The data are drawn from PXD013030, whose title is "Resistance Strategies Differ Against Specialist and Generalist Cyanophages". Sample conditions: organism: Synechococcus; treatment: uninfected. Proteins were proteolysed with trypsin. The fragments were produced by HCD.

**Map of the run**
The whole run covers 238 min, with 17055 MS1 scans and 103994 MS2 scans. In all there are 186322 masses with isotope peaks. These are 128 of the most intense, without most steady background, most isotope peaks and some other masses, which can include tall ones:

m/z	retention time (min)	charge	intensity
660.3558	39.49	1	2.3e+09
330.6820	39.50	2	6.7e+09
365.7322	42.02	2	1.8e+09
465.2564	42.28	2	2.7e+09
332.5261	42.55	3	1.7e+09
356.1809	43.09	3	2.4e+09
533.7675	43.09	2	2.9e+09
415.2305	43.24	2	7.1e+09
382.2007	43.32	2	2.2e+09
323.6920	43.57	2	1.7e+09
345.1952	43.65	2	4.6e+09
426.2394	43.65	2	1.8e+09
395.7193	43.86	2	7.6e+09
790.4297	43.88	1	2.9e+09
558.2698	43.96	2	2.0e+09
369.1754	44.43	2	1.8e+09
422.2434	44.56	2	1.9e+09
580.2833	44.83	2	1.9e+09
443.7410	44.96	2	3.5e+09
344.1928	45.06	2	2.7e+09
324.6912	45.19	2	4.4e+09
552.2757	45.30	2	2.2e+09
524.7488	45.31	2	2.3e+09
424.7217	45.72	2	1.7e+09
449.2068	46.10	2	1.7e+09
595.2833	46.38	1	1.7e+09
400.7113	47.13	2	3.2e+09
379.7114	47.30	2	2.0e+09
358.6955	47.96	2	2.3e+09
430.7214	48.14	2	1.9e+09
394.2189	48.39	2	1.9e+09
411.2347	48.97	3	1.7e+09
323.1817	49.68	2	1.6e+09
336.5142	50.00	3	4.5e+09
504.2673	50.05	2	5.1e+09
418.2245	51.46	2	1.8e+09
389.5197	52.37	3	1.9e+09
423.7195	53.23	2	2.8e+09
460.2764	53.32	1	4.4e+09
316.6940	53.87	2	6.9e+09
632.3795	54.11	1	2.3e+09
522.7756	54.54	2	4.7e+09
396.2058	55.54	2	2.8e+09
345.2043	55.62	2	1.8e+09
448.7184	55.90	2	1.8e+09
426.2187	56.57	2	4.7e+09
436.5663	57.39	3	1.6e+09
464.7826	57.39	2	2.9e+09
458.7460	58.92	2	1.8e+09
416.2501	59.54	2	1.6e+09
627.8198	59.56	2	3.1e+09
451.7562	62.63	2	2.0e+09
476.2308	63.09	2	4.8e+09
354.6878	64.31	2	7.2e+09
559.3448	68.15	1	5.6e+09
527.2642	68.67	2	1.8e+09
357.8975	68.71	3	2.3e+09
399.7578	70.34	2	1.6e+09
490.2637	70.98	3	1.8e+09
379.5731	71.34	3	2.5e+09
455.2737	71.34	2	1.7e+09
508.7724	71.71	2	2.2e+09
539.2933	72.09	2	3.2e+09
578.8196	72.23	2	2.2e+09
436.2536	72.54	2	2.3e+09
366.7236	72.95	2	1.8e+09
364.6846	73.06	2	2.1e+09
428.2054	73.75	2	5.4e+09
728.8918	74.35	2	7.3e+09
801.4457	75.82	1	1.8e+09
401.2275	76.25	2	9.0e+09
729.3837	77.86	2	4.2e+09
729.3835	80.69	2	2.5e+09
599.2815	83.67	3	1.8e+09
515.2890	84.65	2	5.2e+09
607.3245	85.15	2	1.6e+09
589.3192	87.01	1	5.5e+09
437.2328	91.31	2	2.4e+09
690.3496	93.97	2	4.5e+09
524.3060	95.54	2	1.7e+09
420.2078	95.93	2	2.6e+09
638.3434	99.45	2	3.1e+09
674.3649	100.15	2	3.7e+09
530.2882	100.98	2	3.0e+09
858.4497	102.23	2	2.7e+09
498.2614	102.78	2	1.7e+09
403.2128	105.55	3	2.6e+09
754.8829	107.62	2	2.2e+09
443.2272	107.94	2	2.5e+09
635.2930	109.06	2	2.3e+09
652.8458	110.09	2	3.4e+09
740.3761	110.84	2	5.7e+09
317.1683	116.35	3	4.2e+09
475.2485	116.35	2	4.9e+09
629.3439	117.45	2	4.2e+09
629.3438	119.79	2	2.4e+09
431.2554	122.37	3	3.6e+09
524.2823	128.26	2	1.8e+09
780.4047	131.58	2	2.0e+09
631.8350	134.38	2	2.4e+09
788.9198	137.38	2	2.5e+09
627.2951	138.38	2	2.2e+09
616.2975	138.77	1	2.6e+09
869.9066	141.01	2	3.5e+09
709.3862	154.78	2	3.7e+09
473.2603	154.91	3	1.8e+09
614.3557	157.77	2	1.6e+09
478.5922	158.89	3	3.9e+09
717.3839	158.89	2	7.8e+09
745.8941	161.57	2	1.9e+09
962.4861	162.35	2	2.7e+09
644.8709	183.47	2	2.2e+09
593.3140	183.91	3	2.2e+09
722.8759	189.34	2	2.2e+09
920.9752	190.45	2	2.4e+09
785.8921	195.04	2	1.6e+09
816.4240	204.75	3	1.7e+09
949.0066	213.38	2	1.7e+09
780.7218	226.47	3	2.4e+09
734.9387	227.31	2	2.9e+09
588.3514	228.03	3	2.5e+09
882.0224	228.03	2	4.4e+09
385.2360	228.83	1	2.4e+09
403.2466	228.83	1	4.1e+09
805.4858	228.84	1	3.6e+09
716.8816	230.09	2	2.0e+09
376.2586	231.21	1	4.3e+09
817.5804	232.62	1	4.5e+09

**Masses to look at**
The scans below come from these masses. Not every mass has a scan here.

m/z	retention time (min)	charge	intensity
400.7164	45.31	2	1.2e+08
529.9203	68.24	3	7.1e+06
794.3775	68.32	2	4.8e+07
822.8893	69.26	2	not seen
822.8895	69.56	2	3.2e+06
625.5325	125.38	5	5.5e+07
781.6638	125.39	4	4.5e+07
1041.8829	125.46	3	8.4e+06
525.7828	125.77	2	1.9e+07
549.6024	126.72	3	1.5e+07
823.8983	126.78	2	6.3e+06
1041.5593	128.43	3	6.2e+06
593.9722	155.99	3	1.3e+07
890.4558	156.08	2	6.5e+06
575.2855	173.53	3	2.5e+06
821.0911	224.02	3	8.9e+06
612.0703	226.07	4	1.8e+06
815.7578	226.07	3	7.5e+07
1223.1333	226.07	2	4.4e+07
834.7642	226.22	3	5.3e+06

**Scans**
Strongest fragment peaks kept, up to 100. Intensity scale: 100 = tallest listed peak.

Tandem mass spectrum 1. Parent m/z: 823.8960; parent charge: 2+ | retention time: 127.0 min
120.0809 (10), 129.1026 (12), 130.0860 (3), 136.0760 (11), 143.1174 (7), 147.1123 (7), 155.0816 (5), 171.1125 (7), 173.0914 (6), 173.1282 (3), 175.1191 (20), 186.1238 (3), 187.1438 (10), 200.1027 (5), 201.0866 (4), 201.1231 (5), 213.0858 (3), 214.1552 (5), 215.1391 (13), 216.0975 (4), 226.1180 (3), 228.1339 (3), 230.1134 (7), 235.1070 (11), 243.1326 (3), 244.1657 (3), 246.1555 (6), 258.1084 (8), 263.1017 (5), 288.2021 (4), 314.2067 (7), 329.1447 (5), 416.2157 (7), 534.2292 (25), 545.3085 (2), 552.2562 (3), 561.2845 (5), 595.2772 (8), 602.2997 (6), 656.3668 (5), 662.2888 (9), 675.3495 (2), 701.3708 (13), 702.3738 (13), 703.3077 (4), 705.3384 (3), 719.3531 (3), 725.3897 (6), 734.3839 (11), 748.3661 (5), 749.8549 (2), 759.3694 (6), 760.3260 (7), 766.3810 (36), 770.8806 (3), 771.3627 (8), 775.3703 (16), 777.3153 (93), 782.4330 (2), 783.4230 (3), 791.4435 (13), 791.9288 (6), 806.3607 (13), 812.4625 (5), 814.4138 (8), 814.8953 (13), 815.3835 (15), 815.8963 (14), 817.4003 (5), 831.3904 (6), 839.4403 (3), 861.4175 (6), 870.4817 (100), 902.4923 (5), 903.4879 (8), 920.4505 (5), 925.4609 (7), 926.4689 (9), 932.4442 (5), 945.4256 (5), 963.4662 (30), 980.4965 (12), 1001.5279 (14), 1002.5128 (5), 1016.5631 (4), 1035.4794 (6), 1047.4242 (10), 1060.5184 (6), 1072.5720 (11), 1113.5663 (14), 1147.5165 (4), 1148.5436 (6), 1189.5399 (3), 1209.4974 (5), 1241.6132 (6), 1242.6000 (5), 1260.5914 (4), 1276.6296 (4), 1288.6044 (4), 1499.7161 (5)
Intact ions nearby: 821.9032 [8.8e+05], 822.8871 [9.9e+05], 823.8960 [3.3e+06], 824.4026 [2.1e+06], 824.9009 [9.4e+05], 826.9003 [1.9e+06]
Assignment: DRFDQDPAPFVSRP
Confidence in the match: 90%
Marked peaks:
120.0809,immonium F
534.2292,b4
662.2888,b5
777.3153,b6
814.8953,precursor-H2O 2+
815.3835,precursor-NH3 2+
870.4817,y8
1113.5663,y10
1189.5399,b10
1260.5914,a11
1288.6044,b11

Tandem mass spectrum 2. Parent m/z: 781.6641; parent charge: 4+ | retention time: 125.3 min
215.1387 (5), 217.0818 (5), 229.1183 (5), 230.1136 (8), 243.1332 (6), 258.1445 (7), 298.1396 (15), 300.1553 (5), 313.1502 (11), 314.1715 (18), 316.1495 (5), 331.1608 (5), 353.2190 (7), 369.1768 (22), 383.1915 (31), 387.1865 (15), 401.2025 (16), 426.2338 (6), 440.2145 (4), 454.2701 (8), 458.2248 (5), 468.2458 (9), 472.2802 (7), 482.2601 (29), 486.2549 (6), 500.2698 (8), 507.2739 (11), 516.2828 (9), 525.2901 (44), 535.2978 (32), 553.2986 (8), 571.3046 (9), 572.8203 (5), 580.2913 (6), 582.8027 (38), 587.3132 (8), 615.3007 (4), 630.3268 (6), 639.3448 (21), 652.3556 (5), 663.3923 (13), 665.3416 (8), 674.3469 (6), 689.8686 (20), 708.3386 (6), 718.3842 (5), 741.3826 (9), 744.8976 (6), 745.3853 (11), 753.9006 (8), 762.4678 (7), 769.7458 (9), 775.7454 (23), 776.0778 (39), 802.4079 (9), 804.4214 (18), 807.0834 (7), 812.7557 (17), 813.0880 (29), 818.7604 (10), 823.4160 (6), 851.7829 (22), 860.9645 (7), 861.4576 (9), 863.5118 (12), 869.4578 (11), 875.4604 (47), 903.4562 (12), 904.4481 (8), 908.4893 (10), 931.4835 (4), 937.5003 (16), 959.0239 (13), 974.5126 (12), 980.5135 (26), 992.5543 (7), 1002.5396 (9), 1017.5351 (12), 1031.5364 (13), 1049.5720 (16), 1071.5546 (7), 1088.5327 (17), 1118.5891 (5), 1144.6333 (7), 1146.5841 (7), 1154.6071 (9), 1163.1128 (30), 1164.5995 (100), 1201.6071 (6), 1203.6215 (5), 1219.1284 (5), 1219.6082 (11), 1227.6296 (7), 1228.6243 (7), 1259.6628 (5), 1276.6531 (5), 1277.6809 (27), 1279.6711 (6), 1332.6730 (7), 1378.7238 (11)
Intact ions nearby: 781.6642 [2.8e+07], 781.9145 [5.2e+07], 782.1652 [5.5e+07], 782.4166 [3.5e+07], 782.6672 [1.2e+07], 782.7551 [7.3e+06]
Assignment: AIESVAVEPSHSPVITQTIN[Deamidated]GETVKPGPHK
Confidence in the match: 99%
Marked peaks:
215.1387,internal-IT
217.0818,internal-ES
229.1183,internal-VE
230.1136,internal-TQ
243.1332,internal-IE
258.1445,internal-SVA
298.1396,internal-ESV-H2O
300.1553,internal-AVE
313.1502,internal-TQT-H2O
314.1715,b3
316.1495,internal-ESV
331.1608,internal-TQT
383.1915,b4-H2O
387.1865,internal-ESVA
401.2025,b4
458.2248,internal-QTIN[Deamidated]
482.2601,b5-H2O
500.2698,b5
516.2828,y10-H2O 2+
525.2901,y10 2+
535.2978,y5
553.2986,b6-H2O
571.3046,b6
582.8027,y11 2+
639.3448,y12 2+
663.3923,y6
689.8686,y13 2+
744.8976,y14-H2O 2+
745.3853,y14-NH3 2+
753.9006,y14 2+
762.4678,y7
775.7454,y22 3+
776.0778,y22 3+ isotope
804.4214,y15 2+
818.7604,y23 3+
851.7829,y24 3+
860.9645,y16 2+
863.5118,y8
875.4604,y25 3+
908.4893,y26 3+
937.5003,y27 3+
959.0239,y18 2+
980.5135,b19 2+
992.5543,y9
1002.5396,y19 2+
1049.5720,y10
1146.5841,y11-H2O
1154.6071,y22-NH3 2+
1163.1128,y22 2+
1164.5995,y11
1219.1284,y23-NH3 2+
1227.6296,y23 2+
1259.6628,y12-H2O
1277.6809,y12
1378.7238,y13

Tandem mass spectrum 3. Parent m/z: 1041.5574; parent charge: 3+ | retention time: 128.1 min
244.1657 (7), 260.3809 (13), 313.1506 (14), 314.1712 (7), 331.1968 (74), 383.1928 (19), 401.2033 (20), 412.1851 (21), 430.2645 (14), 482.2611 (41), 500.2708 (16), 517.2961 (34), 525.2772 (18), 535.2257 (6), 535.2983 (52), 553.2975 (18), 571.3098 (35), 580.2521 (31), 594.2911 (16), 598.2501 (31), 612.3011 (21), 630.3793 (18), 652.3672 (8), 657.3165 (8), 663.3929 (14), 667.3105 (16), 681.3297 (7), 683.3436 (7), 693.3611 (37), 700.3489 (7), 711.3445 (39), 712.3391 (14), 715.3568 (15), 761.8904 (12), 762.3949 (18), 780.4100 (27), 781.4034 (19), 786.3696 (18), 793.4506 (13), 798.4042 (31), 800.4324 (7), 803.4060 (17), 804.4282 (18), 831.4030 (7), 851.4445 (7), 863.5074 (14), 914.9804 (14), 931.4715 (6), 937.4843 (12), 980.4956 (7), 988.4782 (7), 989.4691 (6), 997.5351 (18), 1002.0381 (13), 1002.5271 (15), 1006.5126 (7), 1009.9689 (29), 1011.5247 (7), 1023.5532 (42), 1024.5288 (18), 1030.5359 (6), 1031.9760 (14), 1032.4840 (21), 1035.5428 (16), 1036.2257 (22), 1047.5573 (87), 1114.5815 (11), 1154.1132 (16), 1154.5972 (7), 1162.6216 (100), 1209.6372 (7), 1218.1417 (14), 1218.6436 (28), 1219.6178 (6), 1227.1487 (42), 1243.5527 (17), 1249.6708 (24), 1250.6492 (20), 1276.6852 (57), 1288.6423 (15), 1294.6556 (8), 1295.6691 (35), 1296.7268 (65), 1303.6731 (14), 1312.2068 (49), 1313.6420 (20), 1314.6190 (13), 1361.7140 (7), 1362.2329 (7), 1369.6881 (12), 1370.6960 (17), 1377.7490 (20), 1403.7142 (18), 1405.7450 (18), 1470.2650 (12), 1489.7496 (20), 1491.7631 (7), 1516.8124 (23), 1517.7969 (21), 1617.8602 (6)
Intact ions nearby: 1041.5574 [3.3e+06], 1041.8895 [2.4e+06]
Relative to scan 2, this peptide measures about 0.98 Da lighter. Recurring here: that scan's b3, b4, b5, b6, y5, y6 and y8. Shifted by that mass, divided by the ion's charge: scan 2's y12 to 1276.6852, y13 to 1377.7490, y19 2+ to 1002.0381, y22 2+ to 1162.6216, y23 2+ to 1227.1487.
Assignment: AIESVAVEPSHSPVITQTINGETVKPGPHK
Confidence in the match: 99%
Marked peaks:
314.1712,b3
383.1928,b4-H2O
401.2033,b4
482.2611,b5-H2O
500.2708,b5
535.2983,y5
553.2975,b6-H2O
571.3098,b6
652.3672,b7-H2O
663.3929,y6
693.3611,b14-H2O 2+
781.4034,b8-H2O
800.4324,b16-H2O 2+
863.5074,y8
914.9804,b18-H2O 2+
1002.0381,y19 2+
1035.5428,precursor-H2O 3+
1154.1132,y22-NH3 2+
1162.6216,y22 2+
1218.1417,y23-H2O 2+
1218.6436,y23-NH3 2+
1227.1487,y23 2+
1276.6852,y12
1303.6731,y25-NH3 2+
1312.2068,y25 2+
1361.7140,y26 2+
1377.7490,y13
1403.7142,b14
1516.8124,b15
1517.7969,y29-NH3 2+
1617.8602,b16

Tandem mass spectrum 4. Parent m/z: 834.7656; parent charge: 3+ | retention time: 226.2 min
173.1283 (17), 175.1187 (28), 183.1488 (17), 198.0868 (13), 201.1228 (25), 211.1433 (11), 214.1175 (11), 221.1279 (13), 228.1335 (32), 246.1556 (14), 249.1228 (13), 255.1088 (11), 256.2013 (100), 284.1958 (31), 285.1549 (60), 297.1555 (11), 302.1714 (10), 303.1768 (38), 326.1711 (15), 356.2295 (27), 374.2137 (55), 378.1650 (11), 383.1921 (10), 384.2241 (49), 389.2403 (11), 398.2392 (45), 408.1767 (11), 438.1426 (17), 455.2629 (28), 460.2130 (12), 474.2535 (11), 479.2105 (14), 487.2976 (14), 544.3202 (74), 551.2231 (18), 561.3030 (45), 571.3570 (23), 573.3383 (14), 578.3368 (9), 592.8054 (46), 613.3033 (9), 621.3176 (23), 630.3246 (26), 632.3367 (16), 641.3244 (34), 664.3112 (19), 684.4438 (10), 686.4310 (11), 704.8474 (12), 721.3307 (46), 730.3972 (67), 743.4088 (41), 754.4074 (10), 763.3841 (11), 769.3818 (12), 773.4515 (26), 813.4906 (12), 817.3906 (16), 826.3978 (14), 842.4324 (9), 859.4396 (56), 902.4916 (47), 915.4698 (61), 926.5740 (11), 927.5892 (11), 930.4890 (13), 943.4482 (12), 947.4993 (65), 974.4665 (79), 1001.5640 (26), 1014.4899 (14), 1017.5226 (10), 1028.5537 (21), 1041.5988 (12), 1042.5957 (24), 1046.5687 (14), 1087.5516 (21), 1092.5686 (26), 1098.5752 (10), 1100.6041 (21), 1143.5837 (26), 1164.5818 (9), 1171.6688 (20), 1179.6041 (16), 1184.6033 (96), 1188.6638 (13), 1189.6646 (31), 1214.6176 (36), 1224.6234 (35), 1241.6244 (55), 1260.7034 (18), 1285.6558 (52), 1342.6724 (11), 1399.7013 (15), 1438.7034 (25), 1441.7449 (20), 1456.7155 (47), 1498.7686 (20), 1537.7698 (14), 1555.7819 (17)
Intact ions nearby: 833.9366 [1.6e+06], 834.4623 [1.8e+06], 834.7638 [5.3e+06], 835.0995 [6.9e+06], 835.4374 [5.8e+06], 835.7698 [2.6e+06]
Assignment: [Carbamidomethyl]-LINYC[Carbamidomethyl]LIVGGTGPLDEWGIAGAR
Confidence in the match: 45%
Marked peaks:
175.1187,y1
183.1488,internal-PL-CO
211.1433,internal-PL
214.1175,internal-VGG
228.1335,internal-IN
246.1556,y2
256.2013,a2
284.1958,b2
303.1768,y3
326.1711,internal-PLD
374.2137,y4
383.1921,internal-GPLD
398.2392,b3
438.1426,internal-NYC[Carbamidomethyl]
487.2976,y5
544.3202,y6
551.2231,internal-INYC[Carbamidomethyl]
561.3030,b4
592.8054,y11 2+
621.3176,y12 2+
721.3307,b5
730.3972,y7
817.3906,b6-NH3
859.4396,y8
947.4993,b7
974.4665,y9
1028.5537,b8-H2O
1046.5687,b8
1087.5516,y10
1143.5837,b10-NH3
1184.6033,y11
1241.6244,y12
1342.6724,y13
1399.7013,y14
1438.7034,y15-H2O
1456.7155,y15
1537.7698,y16-H2O
1555.7819,y16

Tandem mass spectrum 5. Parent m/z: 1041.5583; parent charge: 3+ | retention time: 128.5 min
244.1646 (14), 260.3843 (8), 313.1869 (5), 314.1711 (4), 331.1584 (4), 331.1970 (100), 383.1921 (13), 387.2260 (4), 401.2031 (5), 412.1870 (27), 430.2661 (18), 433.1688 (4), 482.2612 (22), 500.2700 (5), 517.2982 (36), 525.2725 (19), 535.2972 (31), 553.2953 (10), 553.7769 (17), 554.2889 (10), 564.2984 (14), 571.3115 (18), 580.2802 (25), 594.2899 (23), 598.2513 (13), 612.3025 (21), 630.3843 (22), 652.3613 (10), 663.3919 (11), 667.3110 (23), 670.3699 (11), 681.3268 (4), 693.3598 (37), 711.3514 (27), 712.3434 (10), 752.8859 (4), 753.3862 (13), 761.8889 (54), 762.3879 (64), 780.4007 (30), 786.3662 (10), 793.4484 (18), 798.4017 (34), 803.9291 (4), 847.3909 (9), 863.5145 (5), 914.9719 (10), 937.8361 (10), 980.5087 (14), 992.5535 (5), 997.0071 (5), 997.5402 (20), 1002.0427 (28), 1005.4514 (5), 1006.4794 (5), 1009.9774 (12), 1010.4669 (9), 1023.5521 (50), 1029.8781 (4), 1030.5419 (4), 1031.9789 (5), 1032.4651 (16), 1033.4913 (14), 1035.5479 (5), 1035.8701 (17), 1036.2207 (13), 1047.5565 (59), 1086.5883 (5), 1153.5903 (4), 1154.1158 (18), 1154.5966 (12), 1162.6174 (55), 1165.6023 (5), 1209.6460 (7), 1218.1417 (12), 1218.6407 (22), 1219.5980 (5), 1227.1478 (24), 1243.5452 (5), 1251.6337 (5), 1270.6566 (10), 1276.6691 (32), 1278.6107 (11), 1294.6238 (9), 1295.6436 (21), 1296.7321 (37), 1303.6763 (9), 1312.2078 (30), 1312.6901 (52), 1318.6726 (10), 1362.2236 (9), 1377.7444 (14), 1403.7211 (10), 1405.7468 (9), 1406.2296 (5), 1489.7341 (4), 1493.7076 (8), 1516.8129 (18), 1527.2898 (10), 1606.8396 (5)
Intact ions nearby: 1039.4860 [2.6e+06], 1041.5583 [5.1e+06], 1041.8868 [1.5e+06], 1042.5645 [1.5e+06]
The same precursor as scan 3 and at about the same time. The peaks in common include scan 3's y5, y6, y8, y13, y19 2+, y22 2+, y23 2+ and y25 2+.
Assignment: AIESVAVEPSHSPVITQTINGETVKPGPHK
Confidence in the match: 99%
Marked peaks:
314.1711,b3
331.1584,internal-TQT
383.1921,b4-H2O
401.2031,b4
482.2612,b5-H2O
500.2700,b5
535.2972,y5
553.2953,b6-H2O
571.3115,b6
652.3613,b7-H2O
663.3919,y6
670.3699,b7
693.3598,b14-H2O 2+
803.9291,y15 2+
863.5145,y8
914.9719,b18-H2O 2+
980.5087,b19 2+
992.5535,y9
1002.0427,y19 2+
1035.5479,precursor-H2O 3+
1035.8701,precursor-NH3 3+
1154.1158,y22-NH3 2+
1162.6174,y22 2+
1218.1417,y23-H2O 2+
1218.6407,y23-NH3 2+
1227.1478,y23 2+
1276.6691,y24 2+
1303.6763,y25-NH3 2+
1312.2078,y25 2+
1377.7444,y13
1403.7211,b14
1516.8129,b15
1606.8396,y15

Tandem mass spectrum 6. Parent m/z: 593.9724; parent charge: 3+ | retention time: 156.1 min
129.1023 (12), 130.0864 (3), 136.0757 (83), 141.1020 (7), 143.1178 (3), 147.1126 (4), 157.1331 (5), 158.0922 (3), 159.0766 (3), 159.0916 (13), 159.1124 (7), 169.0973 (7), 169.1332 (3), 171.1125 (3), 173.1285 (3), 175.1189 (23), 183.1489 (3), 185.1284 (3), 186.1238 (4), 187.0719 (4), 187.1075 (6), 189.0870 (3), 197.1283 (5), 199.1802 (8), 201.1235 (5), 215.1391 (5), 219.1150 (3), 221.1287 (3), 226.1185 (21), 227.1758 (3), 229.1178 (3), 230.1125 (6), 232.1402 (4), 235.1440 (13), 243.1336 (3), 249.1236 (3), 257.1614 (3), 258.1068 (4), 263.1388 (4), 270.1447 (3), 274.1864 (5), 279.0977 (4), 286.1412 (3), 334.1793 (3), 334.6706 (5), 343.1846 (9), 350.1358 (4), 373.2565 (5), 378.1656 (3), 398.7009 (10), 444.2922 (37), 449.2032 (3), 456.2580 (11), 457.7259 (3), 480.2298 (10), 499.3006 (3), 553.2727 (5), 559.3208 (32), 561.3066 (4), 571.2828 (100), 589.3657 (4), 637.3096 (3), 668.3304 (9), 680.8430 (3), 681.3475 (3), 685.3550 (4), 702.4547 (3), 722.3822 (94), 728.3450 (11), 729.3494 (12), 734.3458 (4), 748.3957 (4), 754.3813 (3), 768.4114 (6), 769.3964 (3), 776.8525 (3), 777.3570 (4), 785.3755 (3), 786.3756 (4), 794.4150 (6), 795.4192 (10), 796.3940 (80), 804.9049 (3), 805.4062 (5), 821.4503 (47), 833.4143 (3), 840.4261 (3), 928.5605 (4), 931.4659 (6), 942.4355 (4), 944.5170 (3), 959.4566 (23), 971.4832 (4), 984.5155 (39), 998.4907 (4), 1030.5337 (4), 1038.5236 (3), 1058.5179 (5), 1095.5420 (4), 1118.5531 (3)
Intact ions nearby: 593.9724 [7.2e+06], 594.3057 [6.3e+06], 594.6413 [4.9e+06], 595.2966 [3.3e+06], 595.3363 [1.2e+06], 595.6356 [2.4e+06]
Assignment: RAIDDPQYVYDAVVR
Confidence in the match: 99%
Marked peaks:
136.0757,immonium Y
143.1178,internal-AV-CO
157.1331,internal-AI-CO
158.0922,y1-NH3
159.0766,internal-DA-CO
171.1125,internal-AV
175.1189,y1
185.1284,internal-AI
187.0719,internal-DA
201.1235,internal-ID-CO
226.1185,internal-PQ
229.1178,internal-ID
235.1440,internal-YV-CO
257.1614,y2-NH3
263.1388,internal-YV
274.1864,y2
279.0977,internal-YD
286.1412,b5 2+
334.6706,b6 2+
350.1358,internal-YDA
373.2565,y3
378.1656,internal-VYD
398.7009,b7 2+
444.2922,y4
449.2032,internal-VYDA
456.2580,b4
480.2298,b8 2+
553.2727,b5-H2O
559.3208,y5
571.2828,b5
668.3304,b6
722.3822,y6
796.3940,b7
821.4503,y7
931.4659,a8
942.4355,b8-NH3
959.4566,b8
984.5155,y8
1030.5337,a9
1058.5179,b9
1095.5420,y9-NH3

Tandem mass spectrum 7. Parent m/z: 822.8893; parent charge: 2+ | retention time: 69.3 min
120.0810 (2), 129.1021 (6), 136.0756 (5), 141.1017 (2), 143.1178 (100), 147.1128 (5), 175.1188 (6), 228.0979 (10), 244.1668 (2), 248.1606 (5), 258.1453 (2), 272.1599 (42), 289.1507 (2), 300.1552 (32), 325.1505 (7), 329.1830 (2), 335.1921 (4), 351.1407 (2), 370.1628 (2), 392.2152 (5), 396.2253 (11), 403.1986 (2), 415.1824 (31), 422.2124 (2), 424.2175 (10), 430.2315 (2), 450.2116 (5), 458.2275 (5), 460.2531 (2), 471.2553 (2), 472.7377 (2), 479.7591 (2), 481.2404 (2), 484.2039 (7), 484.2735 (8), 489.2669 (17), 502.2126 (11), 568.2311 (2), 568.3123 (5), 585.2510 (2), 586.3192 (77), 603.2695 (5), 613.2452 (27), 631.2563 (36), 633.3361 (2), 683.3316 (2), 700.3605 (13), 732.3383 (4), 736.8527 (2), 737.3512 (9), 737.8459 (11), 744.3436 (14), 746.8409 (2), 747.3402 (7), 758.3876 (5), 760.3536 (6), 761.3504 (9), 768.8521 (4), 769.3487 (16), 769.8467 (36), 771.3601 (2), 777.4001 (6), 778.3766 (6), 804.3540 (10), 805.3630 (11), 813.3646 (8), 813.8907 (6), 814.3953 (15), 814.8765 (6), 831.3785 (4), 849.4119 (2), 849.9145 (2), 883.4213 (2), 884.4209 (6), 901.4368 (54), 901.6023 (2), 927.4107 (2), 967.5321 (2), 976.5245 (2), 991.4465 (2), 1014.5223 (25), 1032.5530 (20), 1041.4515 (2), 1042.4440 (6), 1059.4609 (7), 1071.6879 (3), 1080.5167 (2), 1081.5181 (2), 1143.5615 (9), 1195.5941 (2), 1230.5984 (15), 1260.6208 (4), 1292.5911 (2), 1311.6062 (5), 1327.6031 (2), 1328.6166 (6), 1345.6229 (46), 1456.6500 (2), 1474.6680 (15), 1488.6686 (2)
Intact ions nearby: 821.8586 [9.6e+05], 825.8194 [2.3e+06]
Assignment: [Carbamidomethyl]-IEDSEISNNPPGSTK
Confidence in the match: 75%
Marked peaks:
129.1021,y1-H2O
143.1178,a1
147.1128,y1
248.1606,y2
272.1599,a2
300.1552,b2
335.1921,y3
392.2152,y4
415.1824,b3
471.2553,y5-H2O
484.2039,b4-H2O
489.2669,y5
502.2126,b4
568.3123,y6-H2O
586.3192,y6
613.2452,b5-H2O
631.2563,b5
683.3316,y7-NH3
700.3605,y7
744.3436,b6
813.3646,b7-H2O
813.8907,precursor-H2O 2+
831.3785,b7
883.4213,y9-H2O
901.4368,y9
927.4107,b8-H2O
1014.5223,y10
1041.4515,b9-H2O
1059.4609,b9
1143.5615,y11
1230.5984,y12
1327.6031,y13-H2O
1345.6229,y13
1456.6500,y14-H2O
1474.6680,y14

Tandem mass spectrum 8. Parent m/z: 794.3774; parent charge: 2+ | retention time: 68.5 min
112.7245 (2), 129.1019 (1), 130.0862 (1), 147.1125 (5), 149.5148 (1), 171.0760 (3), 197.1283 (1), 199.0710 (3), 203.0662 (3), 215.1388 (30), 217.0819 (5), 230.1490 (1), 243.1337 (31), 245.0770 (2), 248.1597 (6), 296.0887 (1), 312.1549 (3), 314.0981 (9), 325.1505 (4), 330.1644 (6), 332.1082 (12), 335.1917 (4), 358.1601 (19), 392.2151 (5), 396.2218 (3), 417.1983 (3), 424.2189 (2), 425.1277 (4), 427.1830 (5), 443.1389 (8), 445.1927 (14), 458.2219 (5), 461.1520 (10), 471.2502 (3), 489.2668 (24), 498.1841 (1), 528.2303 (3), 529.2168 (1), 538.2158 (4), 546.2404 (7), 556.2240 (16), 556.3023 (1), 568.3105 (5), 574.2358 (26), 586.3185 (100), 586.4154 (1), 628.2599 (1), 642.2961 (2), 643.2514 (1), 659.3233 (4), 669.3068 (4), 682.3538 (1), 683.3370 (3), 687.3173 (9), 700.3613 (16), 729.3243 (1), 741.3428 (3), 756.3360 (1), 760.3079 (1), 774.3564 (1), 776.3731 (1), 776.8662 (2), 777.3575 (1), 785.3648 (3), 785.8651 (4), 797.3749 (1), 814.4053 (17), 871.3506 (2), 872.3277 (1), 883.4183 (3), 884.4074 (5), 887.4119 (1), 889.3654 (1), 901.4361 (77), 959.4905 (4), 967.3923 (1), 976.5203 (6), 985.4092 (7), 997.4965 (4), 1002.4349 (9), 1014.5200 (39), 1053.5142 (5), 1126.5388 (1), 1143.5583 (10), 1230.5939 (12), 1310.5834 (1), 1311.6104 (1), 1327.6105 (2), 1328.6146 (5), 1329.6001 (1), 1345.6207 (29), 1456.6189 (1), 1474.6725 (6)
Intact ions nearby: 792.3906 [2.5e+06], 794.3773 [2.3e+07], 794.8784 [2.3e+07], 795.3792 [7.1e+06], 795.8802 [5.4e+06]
Assignment: IEDSEISNNPPGSTK
Confidence in the match: 99%
Marked peaks:
129.1019,y1-H2O
130.0862,y1-NH3
147.1125,y1
199.0710,internal-SE-H2O
203.0662,internal-DS
215.1388,a2
217.0819,internal-SE
230.1490,y2-H2O
243.1337,b2
245.0770,internal-ED
248.1597,y2
314.0981,internal-EDS-H2O
330.1644,a3
332.1082,internal-EDS
335.1917,y3
358.1601,b3
392.2151,y4
417.1983,a4
427.1830,b4-H2O
445.1927,b4
461.1520,internal-EDSE
471.2502,y5-H2O
489.2668,y5
546.2404,a5
556.2240,b5-H2O
568.3105,y6-H2O
574.2358,b5
586.3185,y6
659.3233,a6
669.3068,b6-H2O
682.3538,y7-H2O
683.3370,y7-NH3
687.3173,b6
700.3613,y7
729.3243,y14-NH3 2+
756.3360,b7-H2O
774.3564,b7
785.3648,precursor-H2O 2+
785.8651,precursor-NH3 2+
797.3749,y8-NH3
814.4053,y8
883.4183,y9-H2O
884.4074,y9-NH3
901.4361,y9
985.4092,b9-NH3
997.4965,y10-NH3
1002.4349,b9
1014.5200,y10
1126.5388,y11-NH3
1143.5583,y11
1230.5939,y12
1327.6105,y13-H2O
1345.6207,y13
1474.6725,y14

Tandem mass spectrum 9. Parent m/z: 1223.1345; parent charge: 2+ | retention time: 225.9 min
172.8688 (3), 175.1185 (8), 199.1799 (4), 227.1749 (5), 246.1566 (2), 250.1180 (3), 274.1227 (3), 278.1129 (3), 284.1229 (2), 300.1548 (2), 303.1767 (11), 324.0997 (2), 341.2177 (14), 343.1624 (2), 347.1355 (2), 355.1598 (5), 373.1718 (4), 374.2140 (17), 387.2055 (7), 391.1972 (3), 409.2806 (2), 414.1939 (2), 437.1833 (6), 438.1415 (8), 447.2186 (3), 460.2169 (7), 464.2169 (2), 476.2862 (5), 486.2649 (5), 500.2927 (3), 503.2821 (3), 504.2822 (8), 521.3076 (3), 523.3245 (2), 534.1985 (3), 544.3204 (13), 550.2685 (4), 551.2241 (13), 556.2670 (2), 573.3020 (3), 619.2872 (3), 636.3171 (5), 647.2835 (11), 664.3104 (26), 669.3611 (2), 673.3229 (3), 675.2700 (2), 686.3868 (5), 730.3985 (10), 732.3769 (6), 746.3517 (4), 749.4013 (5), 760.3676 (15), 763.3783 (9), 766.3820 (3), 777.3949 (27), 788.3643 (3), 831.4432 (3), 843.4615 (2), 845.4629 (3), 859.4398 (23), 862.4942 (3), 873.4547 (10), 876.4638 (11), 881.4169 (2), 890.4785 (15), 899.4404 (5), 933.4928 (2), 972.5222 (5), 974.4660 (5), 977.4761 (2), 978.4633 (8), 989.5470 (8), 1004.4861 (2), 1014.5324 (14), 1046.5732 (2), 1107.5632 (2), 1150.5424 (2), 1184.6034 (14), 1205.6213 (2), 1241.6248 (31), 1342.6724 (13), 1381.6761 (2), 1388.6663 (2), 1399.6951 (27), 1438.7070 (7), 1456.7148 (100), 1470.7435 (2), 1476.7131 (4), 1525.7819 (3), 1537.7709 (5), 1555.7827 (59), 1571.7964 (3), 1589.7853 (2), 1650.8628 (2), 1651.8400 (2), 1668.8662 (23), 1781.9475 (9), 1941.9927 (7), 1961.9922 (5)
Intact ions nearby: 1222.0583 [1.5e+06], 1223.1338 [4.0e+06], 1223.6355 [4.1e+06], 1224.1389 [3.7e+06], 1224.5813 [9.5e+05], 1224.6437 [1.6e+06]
Assignment: LINYC[Carbamidomethyl]LIVGGTGPLDEWGIAGAR
Confidence in the match: 99%
Marked peaks:
175.1185,y1
199.1799,a2
227.1749,b2
246.1566,y2
250.1180,internal-NY-CO
274.1227,internal-C[Carbamidomethyl]L
278.1129,internal-NY
303.1767,y3
324.0997,internal-YC[Carbamidomethyl]
341.2177,b3
374.2140,y4
387.2055,internal-C[Carbamidomethyl]LI
391.1972,internal-INY
437.1833,internal-YC[Carbamidomethyl]L
438.1415,internal-NYC[Carbamidomethyl]
476.2862,a4
486.2649,b4-H2O
504.2822,b4
544.3204,y6
550.2685,internal-YC[Carbamidomethyl]LI
551.2241,internal-INYC[Carbamidomethyl]
636.3171,a5
647.2835,b5-NH3
664.3104,b5
730.3985,y7
749.4013,a6
760.3676,b6-NH3
777.3949,b6
859.4398,y8
873.4547,b7-NH3
890.4785,b7
972.5222,b8-NH3
974.4660,y9
989.5470,b8
1046.5732,b9
1184.6034,y11
1241.6248,y12
1342.6724,y13
1381.6761,y14-H2O
1399.6951,y14
1438.7070,y15-H2O
1456.7148,y15
1537.7709,y16-H2O
1555.7827,y16
1650.8628,y17-H2O
1651.8400,y17-NH3
1668.8662,y17
1781.9475,y18
1941.9927,y19

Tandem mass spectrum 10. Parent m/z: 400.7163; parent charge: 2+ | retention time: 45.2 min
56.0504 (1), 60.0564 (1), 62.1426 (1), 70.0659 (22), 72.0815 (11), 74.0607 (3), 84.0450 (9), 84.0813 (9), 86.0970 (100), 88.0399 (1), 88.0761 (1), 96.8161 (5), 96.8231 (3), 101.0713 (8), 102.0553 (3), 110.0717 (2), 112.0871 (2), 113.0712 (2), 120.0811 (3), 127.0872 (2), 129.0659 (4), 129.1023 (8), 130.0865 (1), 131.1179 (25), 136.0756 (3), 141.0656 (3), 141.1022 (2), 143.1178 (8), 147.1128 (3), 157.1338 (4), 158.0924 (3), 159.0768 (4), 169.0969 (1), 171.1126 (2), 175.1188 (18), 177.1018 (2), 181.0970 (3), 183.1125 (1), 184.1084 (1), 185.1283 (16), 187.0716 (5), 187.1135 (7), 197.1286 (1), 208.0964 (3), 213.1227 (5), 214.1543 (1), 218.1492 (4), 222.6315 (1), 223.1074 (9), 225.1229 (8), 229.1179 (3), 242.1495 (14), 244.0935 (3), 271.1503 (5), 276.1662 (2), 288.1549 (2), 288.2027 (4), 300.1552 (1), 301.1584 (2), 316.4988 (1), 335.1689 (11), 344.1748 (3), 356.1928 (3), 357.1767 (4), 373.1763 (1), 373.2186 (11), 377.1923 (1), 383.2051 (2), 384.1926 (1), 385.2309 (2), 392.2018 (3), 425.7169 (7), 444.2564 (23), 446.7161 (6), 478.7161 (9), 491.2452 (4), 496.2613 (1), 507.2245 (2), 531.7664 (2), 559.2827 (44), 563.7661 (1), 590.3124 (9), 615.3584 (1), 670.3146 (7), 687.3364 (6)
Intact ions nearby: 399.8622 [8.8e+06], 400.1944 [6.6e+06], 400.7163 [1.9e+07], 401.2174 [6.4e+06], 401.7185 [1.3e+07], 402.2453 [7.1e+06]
Assignment: no reliable match

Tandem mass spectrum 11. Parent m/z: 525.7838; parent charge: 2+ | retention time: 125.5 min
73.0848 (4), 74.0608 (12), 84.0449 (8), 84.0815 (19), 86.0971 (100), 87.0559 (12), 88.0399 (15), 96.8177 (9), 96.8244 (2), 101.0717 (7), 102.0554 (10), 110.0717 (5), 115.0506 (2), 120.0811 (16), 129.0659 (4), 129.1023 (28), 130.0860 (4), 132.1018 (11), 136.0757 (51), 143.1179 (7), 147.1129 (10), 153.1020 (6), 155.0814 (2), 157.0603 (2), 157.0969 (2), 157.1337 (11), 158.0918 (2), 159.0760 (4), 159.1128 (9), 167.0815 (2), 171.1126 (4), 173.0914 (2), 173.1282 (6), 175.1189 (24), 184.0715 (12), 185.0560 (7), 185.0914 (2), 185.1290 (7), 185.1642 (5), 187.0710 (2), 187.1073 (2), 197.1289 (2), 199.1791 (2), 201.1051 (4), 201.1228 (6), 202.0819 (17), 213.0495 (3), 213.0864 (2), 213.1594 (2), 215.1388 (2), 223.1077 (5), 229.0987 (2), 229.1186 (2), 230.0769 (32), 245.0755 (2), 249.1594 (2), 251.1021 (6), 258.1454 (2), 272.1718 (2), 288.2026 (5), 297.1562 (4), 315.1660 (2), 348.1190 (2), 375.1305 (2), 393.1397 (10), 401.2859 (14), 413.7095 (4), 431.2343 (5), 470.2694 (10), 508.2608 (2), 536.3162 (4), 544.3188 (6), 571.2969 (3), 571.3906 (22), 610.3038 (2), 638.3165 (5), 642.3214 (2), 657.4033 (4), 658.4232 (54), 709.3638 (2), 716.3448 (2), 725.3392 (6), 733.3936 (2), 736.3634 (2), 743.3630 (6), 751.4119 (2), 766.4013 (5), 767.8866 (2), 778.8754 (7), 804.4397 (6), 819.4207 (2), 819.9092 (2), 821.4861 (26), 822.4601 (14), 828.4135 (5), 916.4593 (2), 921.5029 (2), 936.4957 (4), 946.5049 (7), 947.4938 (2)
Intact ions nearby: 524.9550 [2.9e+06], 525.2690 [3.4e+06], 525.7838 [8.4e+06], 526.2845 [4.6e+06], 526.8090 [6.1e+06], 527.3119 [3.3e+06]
Assignment: NDYSGILIR
Confidence in the match: 99%
Marked peaks:
86.0971,immonium L/I
87.0559,a1
88.0399,immonium D
136.0757,immonium Y
143.1179,internal-GI-CO
158.0918,y1-NH3
171.1126,internal-GI
175.1189,y1
202.0819,a2
213.0495,b2-NH3
223.1077,internal-YS-CO
230.0769,b2
251.1021,internal-YS
258.1454,internal-SGI
288.2026,y2
375.1305,b3-H2O
393.1397,b3
401.2859,y3
571.3906,y5
658.4232,y6
821.4861,y7

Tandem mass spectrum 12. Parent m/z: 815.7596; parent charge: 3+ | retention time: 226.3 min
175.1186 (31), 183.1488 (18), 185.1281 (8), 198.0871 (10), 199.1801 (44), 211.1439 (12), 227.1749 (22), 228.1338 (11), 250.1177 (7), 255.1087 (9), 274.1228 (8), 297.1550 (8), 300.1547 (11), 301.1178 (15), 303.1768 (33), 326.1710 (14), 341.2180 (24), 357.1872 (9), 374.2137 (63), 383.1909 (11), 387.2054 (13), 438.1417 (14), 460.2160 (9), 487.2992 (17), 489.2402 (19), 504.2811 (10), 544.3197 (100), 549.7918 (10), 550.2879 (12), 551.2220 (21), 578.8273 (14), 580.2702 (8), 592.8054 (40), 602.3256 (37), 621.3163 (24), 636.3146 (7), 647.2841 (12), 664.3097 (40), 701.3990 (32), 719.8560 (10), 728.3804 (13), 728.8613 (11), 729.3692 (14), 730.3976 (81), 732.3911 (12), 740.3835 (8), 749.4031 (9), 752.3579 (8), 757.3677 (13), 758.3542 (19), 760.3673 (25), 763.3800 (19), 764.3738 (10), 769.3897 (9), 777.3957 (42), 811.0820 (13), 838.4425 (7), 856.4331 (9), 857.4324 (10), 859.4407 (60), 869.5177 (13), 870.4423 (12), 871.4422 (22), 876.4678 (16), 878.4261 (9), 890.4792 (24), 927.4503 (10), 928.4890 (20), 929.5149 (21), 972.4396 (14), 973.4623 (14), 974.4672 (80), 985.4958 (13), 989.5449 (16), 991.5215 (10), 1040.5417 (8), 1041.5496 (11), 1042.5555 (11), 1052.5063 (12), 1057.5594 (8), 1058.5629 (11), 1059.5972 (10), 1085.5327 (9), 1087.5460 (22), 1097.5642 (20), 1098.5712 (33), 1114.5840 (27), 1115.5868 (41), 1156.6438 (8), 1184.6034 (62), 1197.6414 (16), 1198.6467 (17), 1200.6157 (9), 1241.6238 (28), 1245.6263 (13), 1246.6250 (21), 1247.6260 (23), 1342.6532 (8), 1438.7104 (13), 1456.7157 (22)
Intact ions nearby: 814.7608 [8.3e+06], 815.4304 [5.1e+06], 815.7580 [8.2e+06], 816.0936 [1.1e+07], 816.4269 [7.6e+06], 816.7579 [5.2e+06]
The same neutral mass as scan 9, at another charge and at about the same time. The peaks in common include that scan's y4, y6, y7, y8, y9, y11, y12 and y15.
Assignment: LINYC[Carbamidomethyl]LIVGGTGPLDEWGIAGAR
Confidence in the match: 99%
Marked peaks:
175.1186,y1
183.1488,internal-PL-CO
185.1281,internal-IA
199.1801,a2
211.1439,internal-PL
227.1749,b2
228.1338,internal-IN
274.1228,internal-C[Carbamidomethyl]L
303.1768,y3
326.1710,internal-PLD
341.2180,b3
357.1872,y4-NH3
374.2137,y4
383.1909,internal-GPLD
387.2054,internal-C[Carbamidomethyl]LI
438.1417,internal-NYC[Carbamidomethyl]
487.2992,y5
504.2811,b4
544.3197,y6
592.8054,y11 2+
621.3163,y12 2+
636.3146,a5
647.2841,b5-NH3
664.3097,b5
719.8560,y15-H2O 2+
728.8613,y15 2+
729.3692,y15 2+ isotope
730.3976,y7
749.4031,a6
760.3673,b6-NH3
769.3897,y16-H2O 2+
777.3957,b6
859.4407,y8
890.4792,b7
974.4672,y9
989.5449,b8
1087.5460,y10
1184.6034,y11
1241.6238,y12
1438.7104,y15-H2O
1456.7157,y15
Probably mixed in: SQSHFGLIGLGVMGENLVLNAER, charge 3, m/z 814.43; its peaks: y4 489.2402, y5 602.3256, b8 870.4423, y9 1057.5594, b11 1097.5642, y10 1114.5840, y11 1245.6263

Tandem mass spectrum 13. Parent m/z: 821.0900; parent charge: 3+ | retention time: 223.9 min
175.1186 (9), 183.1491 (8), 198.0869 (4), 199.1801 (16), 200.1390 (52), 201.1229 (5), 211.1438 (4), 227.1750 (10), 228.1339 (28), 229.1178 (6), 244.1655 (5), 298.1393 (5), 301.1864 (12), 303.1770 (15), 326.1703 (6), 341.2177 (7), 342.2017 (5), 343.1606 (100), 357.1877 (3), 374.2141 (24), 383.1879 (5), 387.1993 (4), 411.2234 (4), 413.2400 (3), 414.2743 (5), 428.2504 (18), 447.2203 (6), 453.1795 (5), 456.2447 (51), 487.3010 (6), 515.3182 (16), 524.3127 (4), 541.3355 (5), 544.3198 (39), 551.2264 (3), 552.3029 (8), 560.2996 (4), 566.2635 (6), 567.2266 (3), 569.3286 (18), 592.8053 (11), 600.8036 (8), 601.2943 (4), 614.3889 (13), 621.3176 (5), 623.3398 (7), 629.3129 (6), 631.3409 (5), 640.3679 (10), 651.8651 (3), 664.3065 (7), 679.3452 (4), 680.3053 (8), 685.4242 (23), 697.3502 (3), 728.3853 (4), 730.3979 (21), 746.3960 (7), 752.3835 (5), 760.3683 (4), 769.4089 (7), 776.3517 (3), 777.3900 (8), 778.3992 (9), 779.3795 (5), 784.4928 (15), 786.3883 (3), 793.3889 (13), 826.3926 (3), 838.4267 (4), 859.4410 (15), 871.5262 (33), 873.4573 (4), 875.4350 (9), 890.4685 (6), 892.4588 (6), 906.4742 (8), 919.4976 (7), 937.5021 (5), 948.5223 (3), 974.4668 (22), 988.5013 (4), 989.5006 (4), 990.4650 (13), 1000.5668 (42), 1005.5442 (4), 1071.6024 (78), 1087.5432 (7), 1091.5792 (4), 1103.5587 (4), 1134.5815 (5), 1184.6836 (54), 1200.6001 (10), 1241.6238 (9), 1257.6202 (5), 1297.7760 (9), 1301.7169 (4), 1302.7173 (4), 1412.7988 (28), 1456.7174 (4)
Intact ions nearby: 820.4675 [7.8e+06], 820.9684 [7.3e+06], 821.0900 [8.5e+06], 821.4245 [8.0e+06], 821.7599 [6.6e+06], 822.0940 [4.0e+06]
Assignment: unidentified

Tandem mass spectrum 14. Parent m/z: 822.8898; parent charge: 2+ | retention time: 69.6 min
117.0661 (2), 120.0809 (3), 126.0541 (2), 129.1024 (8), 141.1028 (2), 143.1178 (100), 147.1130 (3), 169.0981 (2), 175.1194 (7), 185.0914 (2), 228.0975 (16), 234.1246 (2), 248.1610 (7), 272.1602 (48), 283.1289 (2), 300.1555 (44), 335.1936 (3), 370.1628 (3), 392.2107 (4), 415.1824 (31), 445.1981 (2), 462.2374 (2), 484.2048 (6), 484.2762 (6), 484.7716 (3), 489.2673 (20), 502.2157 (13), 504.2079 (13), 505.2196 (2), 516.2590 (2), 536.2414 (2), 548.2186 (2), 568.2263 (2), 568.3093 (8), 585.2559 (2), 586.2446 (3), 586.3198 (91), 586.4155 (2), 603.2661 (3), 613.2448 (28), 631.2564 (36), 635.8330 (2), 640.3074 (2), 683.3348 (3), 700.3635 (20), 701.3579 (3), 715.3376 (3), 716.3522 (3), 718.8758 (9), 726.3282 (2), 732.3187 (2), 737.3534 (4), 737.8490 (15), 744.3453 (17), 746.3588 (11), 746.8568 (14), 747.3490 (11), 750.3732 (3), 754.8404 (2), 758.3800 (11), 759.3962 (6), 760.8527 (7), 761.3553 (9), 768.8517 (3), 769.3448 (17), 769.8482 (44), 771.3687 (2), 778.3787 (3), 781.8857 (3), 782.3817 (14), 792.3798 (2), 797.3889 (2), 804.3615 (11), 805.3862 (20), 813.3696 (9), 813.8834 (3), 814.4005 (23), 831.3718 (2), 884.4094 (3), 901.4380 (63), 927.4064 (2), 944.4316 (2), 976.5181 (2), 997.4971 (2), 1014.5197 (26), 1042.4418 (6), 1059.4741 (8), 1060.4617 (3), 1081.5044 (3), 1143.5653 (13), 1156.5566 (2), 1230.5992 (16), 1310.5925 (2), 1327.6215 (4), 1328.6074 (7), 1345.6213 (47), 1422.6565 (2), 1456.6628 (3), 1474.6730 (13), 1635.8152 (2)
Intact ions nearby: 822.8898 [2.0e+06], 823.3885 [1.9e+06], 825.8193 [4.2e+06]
Against scan 8, the neutral mass is about 57.02 Da heavier. The peaks in common include scan 8's y7, y8, y9, y10, y11, y12, y13 and y14. Moved by the same mass: scan 8's b2 to 300.1555, b3 to 415.1824, b4 to 502.2157, b5 to 631.2564, b6 to 744.3453.
Assignment: [Carbamidomethyl]-IEDSEISNNPPGSTK
Confidence in the match: 60%
Marked peaks:
129.1024,y1-H2O
143.1178,a1
147.1130,y1
248.1610,y2
272.1602,a2
300.1555,b2
335.1936,y3
392.2107,y4
415.1824,b3
484.2048,b4-H2O
489.2673,y5
502.2157,b4
568.3093,y6-H2O
586.3198,y6
603.2661,a5
613.2448,b5-H2O
631.2564,b5
683.3348,y7-NH3
700.3635,y7
726.3282,b6-H2O
744.3453,b6
797.3889,y8-NH3
813.3696,b7-H2O
813.8834,precursor-H2O 2+
814.4005,y8
831.3718,b7
884.4094,y9-NH3
901.4380,y9
927.4064,b8-H2O
997.4971,y10-NH3
1014.5197,y10
1042.4418,b9-NH3
1059.4741,b9
1143.5653,y11
1230.5992,y12
1310.5925,b12
1327.6215,y13-H2O
1328.6074,y13-NH3
1345.6213,y13
1456.6628,y14-H2O
1474.6730,y14

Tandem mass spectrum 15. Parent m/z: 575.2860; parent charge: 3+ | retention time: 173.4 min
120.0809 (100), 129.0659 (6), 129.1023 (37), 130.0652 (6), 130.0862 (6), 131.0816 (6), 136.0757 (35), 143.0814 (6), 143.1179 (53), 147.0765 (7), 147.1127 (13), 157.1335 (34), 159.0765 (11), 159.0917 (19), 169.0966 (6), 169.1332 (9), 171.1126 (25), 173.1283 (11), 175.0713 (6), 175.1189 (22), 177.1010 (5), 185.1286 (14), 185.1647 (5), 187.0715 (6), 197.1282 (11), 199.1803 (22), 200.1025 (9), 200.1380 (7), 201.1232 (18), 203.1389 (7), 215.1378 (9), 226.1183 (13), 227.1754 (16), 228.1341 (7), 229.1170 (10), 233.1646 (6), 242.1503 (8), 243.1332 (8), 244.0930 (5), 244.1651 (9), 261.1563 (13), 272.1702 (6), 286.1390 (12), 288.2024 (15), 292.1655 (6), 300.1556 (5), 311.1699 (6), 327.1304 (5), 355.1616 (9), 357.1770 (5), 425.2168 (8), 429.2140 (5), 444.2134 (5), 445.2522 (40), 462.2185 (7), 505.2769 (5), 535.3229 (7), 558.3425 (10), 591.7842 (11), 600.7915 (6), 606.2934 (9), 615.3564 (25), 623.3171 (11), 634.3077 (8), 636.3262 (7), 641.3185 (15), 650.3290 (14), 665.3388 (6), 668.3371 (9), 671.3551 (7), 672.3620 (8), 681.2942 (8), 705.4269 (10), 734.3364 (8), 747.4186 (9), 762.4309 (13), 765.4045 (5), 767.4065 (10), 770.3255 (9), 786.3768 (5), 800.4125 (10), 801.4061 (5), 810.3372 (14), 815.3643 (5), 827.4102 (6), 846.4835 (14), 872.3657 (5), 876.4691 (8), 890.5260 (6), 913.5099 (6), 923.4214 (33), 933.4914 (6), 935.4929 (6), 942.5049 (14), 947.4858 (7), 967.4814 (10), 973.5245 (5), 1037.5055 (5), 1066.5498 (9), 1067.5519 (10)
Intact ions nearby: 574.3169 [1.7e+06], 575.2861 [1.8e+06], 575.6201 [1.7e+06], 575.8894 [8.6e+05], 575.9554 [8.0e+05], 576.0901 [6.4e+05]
Assignment: ASGFEENLNFGIGVNR
Confidence in the match: 90%
Marked peaks:
120.0809,immonium F
131.0816,a2
159.0765,b2
175.1189,y1
445.2522,y4
615.3564,y6
762.4309,y7
876.4691,y8

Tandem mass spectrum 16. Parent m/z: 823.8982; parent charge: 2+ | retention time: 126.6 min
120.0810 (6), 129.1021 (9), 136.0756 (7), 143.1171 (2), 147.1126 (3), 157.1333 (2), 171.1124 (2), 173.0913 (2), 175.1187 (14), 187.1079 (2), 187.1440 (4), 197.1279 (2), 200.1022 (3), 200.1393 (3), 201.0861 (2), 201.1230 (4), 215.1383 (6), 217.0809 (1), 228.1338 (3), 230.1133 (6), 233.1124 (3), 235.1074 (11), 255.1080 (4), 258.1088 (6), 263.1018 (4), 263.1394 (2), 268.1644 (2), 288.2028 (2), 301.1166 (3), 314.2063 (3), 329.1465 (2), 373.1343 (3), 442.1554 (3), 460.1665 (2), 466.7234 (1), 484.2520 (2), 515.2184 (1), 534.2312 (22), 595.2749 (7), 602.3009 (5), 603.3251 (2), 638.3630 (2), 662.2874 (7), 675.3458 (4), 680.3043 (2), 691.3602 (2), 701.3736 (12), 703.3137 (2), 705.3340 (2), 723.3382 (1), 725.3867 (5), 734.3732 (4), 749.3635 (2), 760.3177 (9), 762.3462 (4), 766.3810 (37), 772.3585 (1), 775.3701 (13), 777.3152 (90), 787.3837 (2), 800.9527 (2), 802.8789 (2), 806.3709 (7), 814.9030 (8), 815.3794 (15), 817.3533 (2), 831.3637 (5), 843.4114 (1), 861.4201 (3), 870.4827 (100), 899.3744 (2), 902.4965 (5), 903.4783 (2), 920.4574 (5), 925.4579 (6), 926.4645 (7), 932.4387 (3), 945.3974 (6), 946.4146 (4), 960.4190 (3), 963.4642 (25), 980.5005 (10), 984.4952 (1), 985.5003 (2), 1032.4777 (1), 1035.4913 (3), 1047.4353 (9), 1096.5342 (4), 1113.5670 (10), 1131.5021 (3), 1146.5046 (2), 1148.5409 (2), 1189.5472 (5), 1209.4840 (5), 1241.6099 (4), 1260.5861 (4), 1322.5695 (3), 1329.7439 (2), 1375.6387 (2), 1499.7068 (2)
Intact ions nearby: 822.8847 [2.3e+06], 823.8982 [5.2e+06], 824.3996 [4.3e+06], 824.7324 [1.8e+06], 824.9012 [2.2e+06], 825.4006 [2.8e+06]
Same precursor as scan 1 and at about the same time. The peaks in common include scan 1's b4, b5, b6, b10, y8 and y10.
Assignment: DRFDQDPAPFVSRP
Confidence in the match: 99%
Marked peaks:
120.0810,immonium F
187.1079,internal-VS
235.1074,internal-FD-CO
255.1080,b2-NH3
263.1018,internal-FD
484.2520,y9-H2O 2+
534.2312,b4
595.2749,b10 2+
662.2874,b5
766.3810,b13 2+
777.3152,b6
814.9030,precursor-H2O 2+
815.3794,precursor-NH3 2+
870.4827,y8
945.3974,b8
985.5003,y9
1096.5342,y10-NH3
1113.5670,y10
1189.5472,b10
1375.6387,b12

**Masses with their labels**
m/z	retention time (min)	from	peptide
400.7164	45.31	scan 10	unlabelled
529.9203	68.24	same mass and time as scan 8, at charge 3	IEDSEISNNPPGSTK
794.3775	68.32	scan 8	IEDSEISNNPPGSTK
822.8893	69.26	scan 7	[Carbamidomethyl]-IEDSEISNNPPGSTK (uncertain)
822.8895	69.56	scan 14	[Carbamidomethyl]-IEDSEISNNPPGSTK (uncertain)
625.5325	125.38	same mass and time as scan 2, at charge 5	AIESVAVEPSHSPVITQTIN[Deamidated]GETVKPGPHK
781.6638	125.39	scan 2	AIESVAVEPSHSPVITQTIN[Deamidated]GETVKPGPHK
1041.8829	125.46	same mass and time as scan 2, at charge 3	AIESVAVEPSHSPVITQTIN[Deamidated]GETVKPGPHK
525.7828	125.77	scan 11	NDYSGILIR
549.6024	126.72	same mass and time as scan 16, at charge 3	DRFDQDPAPFVSRP
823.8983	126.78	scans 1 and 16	DRFDQDPAPFVSRP
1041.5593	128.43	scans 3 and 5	AIESVAVEPSHSPVITQTINGETVKPGPHK
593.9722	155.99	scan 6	RAIDDPQYVYDAVVR
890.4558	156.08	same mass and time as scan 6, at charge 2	RAIDDPQYVYDAVVR
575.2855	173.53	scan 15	ASGFEENLNFGIGVNR
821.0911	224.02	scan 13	unlabelled
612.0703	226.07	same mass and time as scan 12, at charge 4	LINYC[Carbamidomethyl]LIVGGTGPLDEWGIAGAR
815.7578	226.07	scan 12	LINYC[Carbamidomethyl]LIVGGTGPLDEWGIAGAR
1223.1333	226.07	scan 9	LINYC[Carbamidomethyl]LIVGGTGPLDEWGIAGAR
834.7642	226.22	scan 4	[Carbamidomethyl]-LINYC[Carbamidomethyl]LIVGGTGPLDEWGIAGAR (only a guess)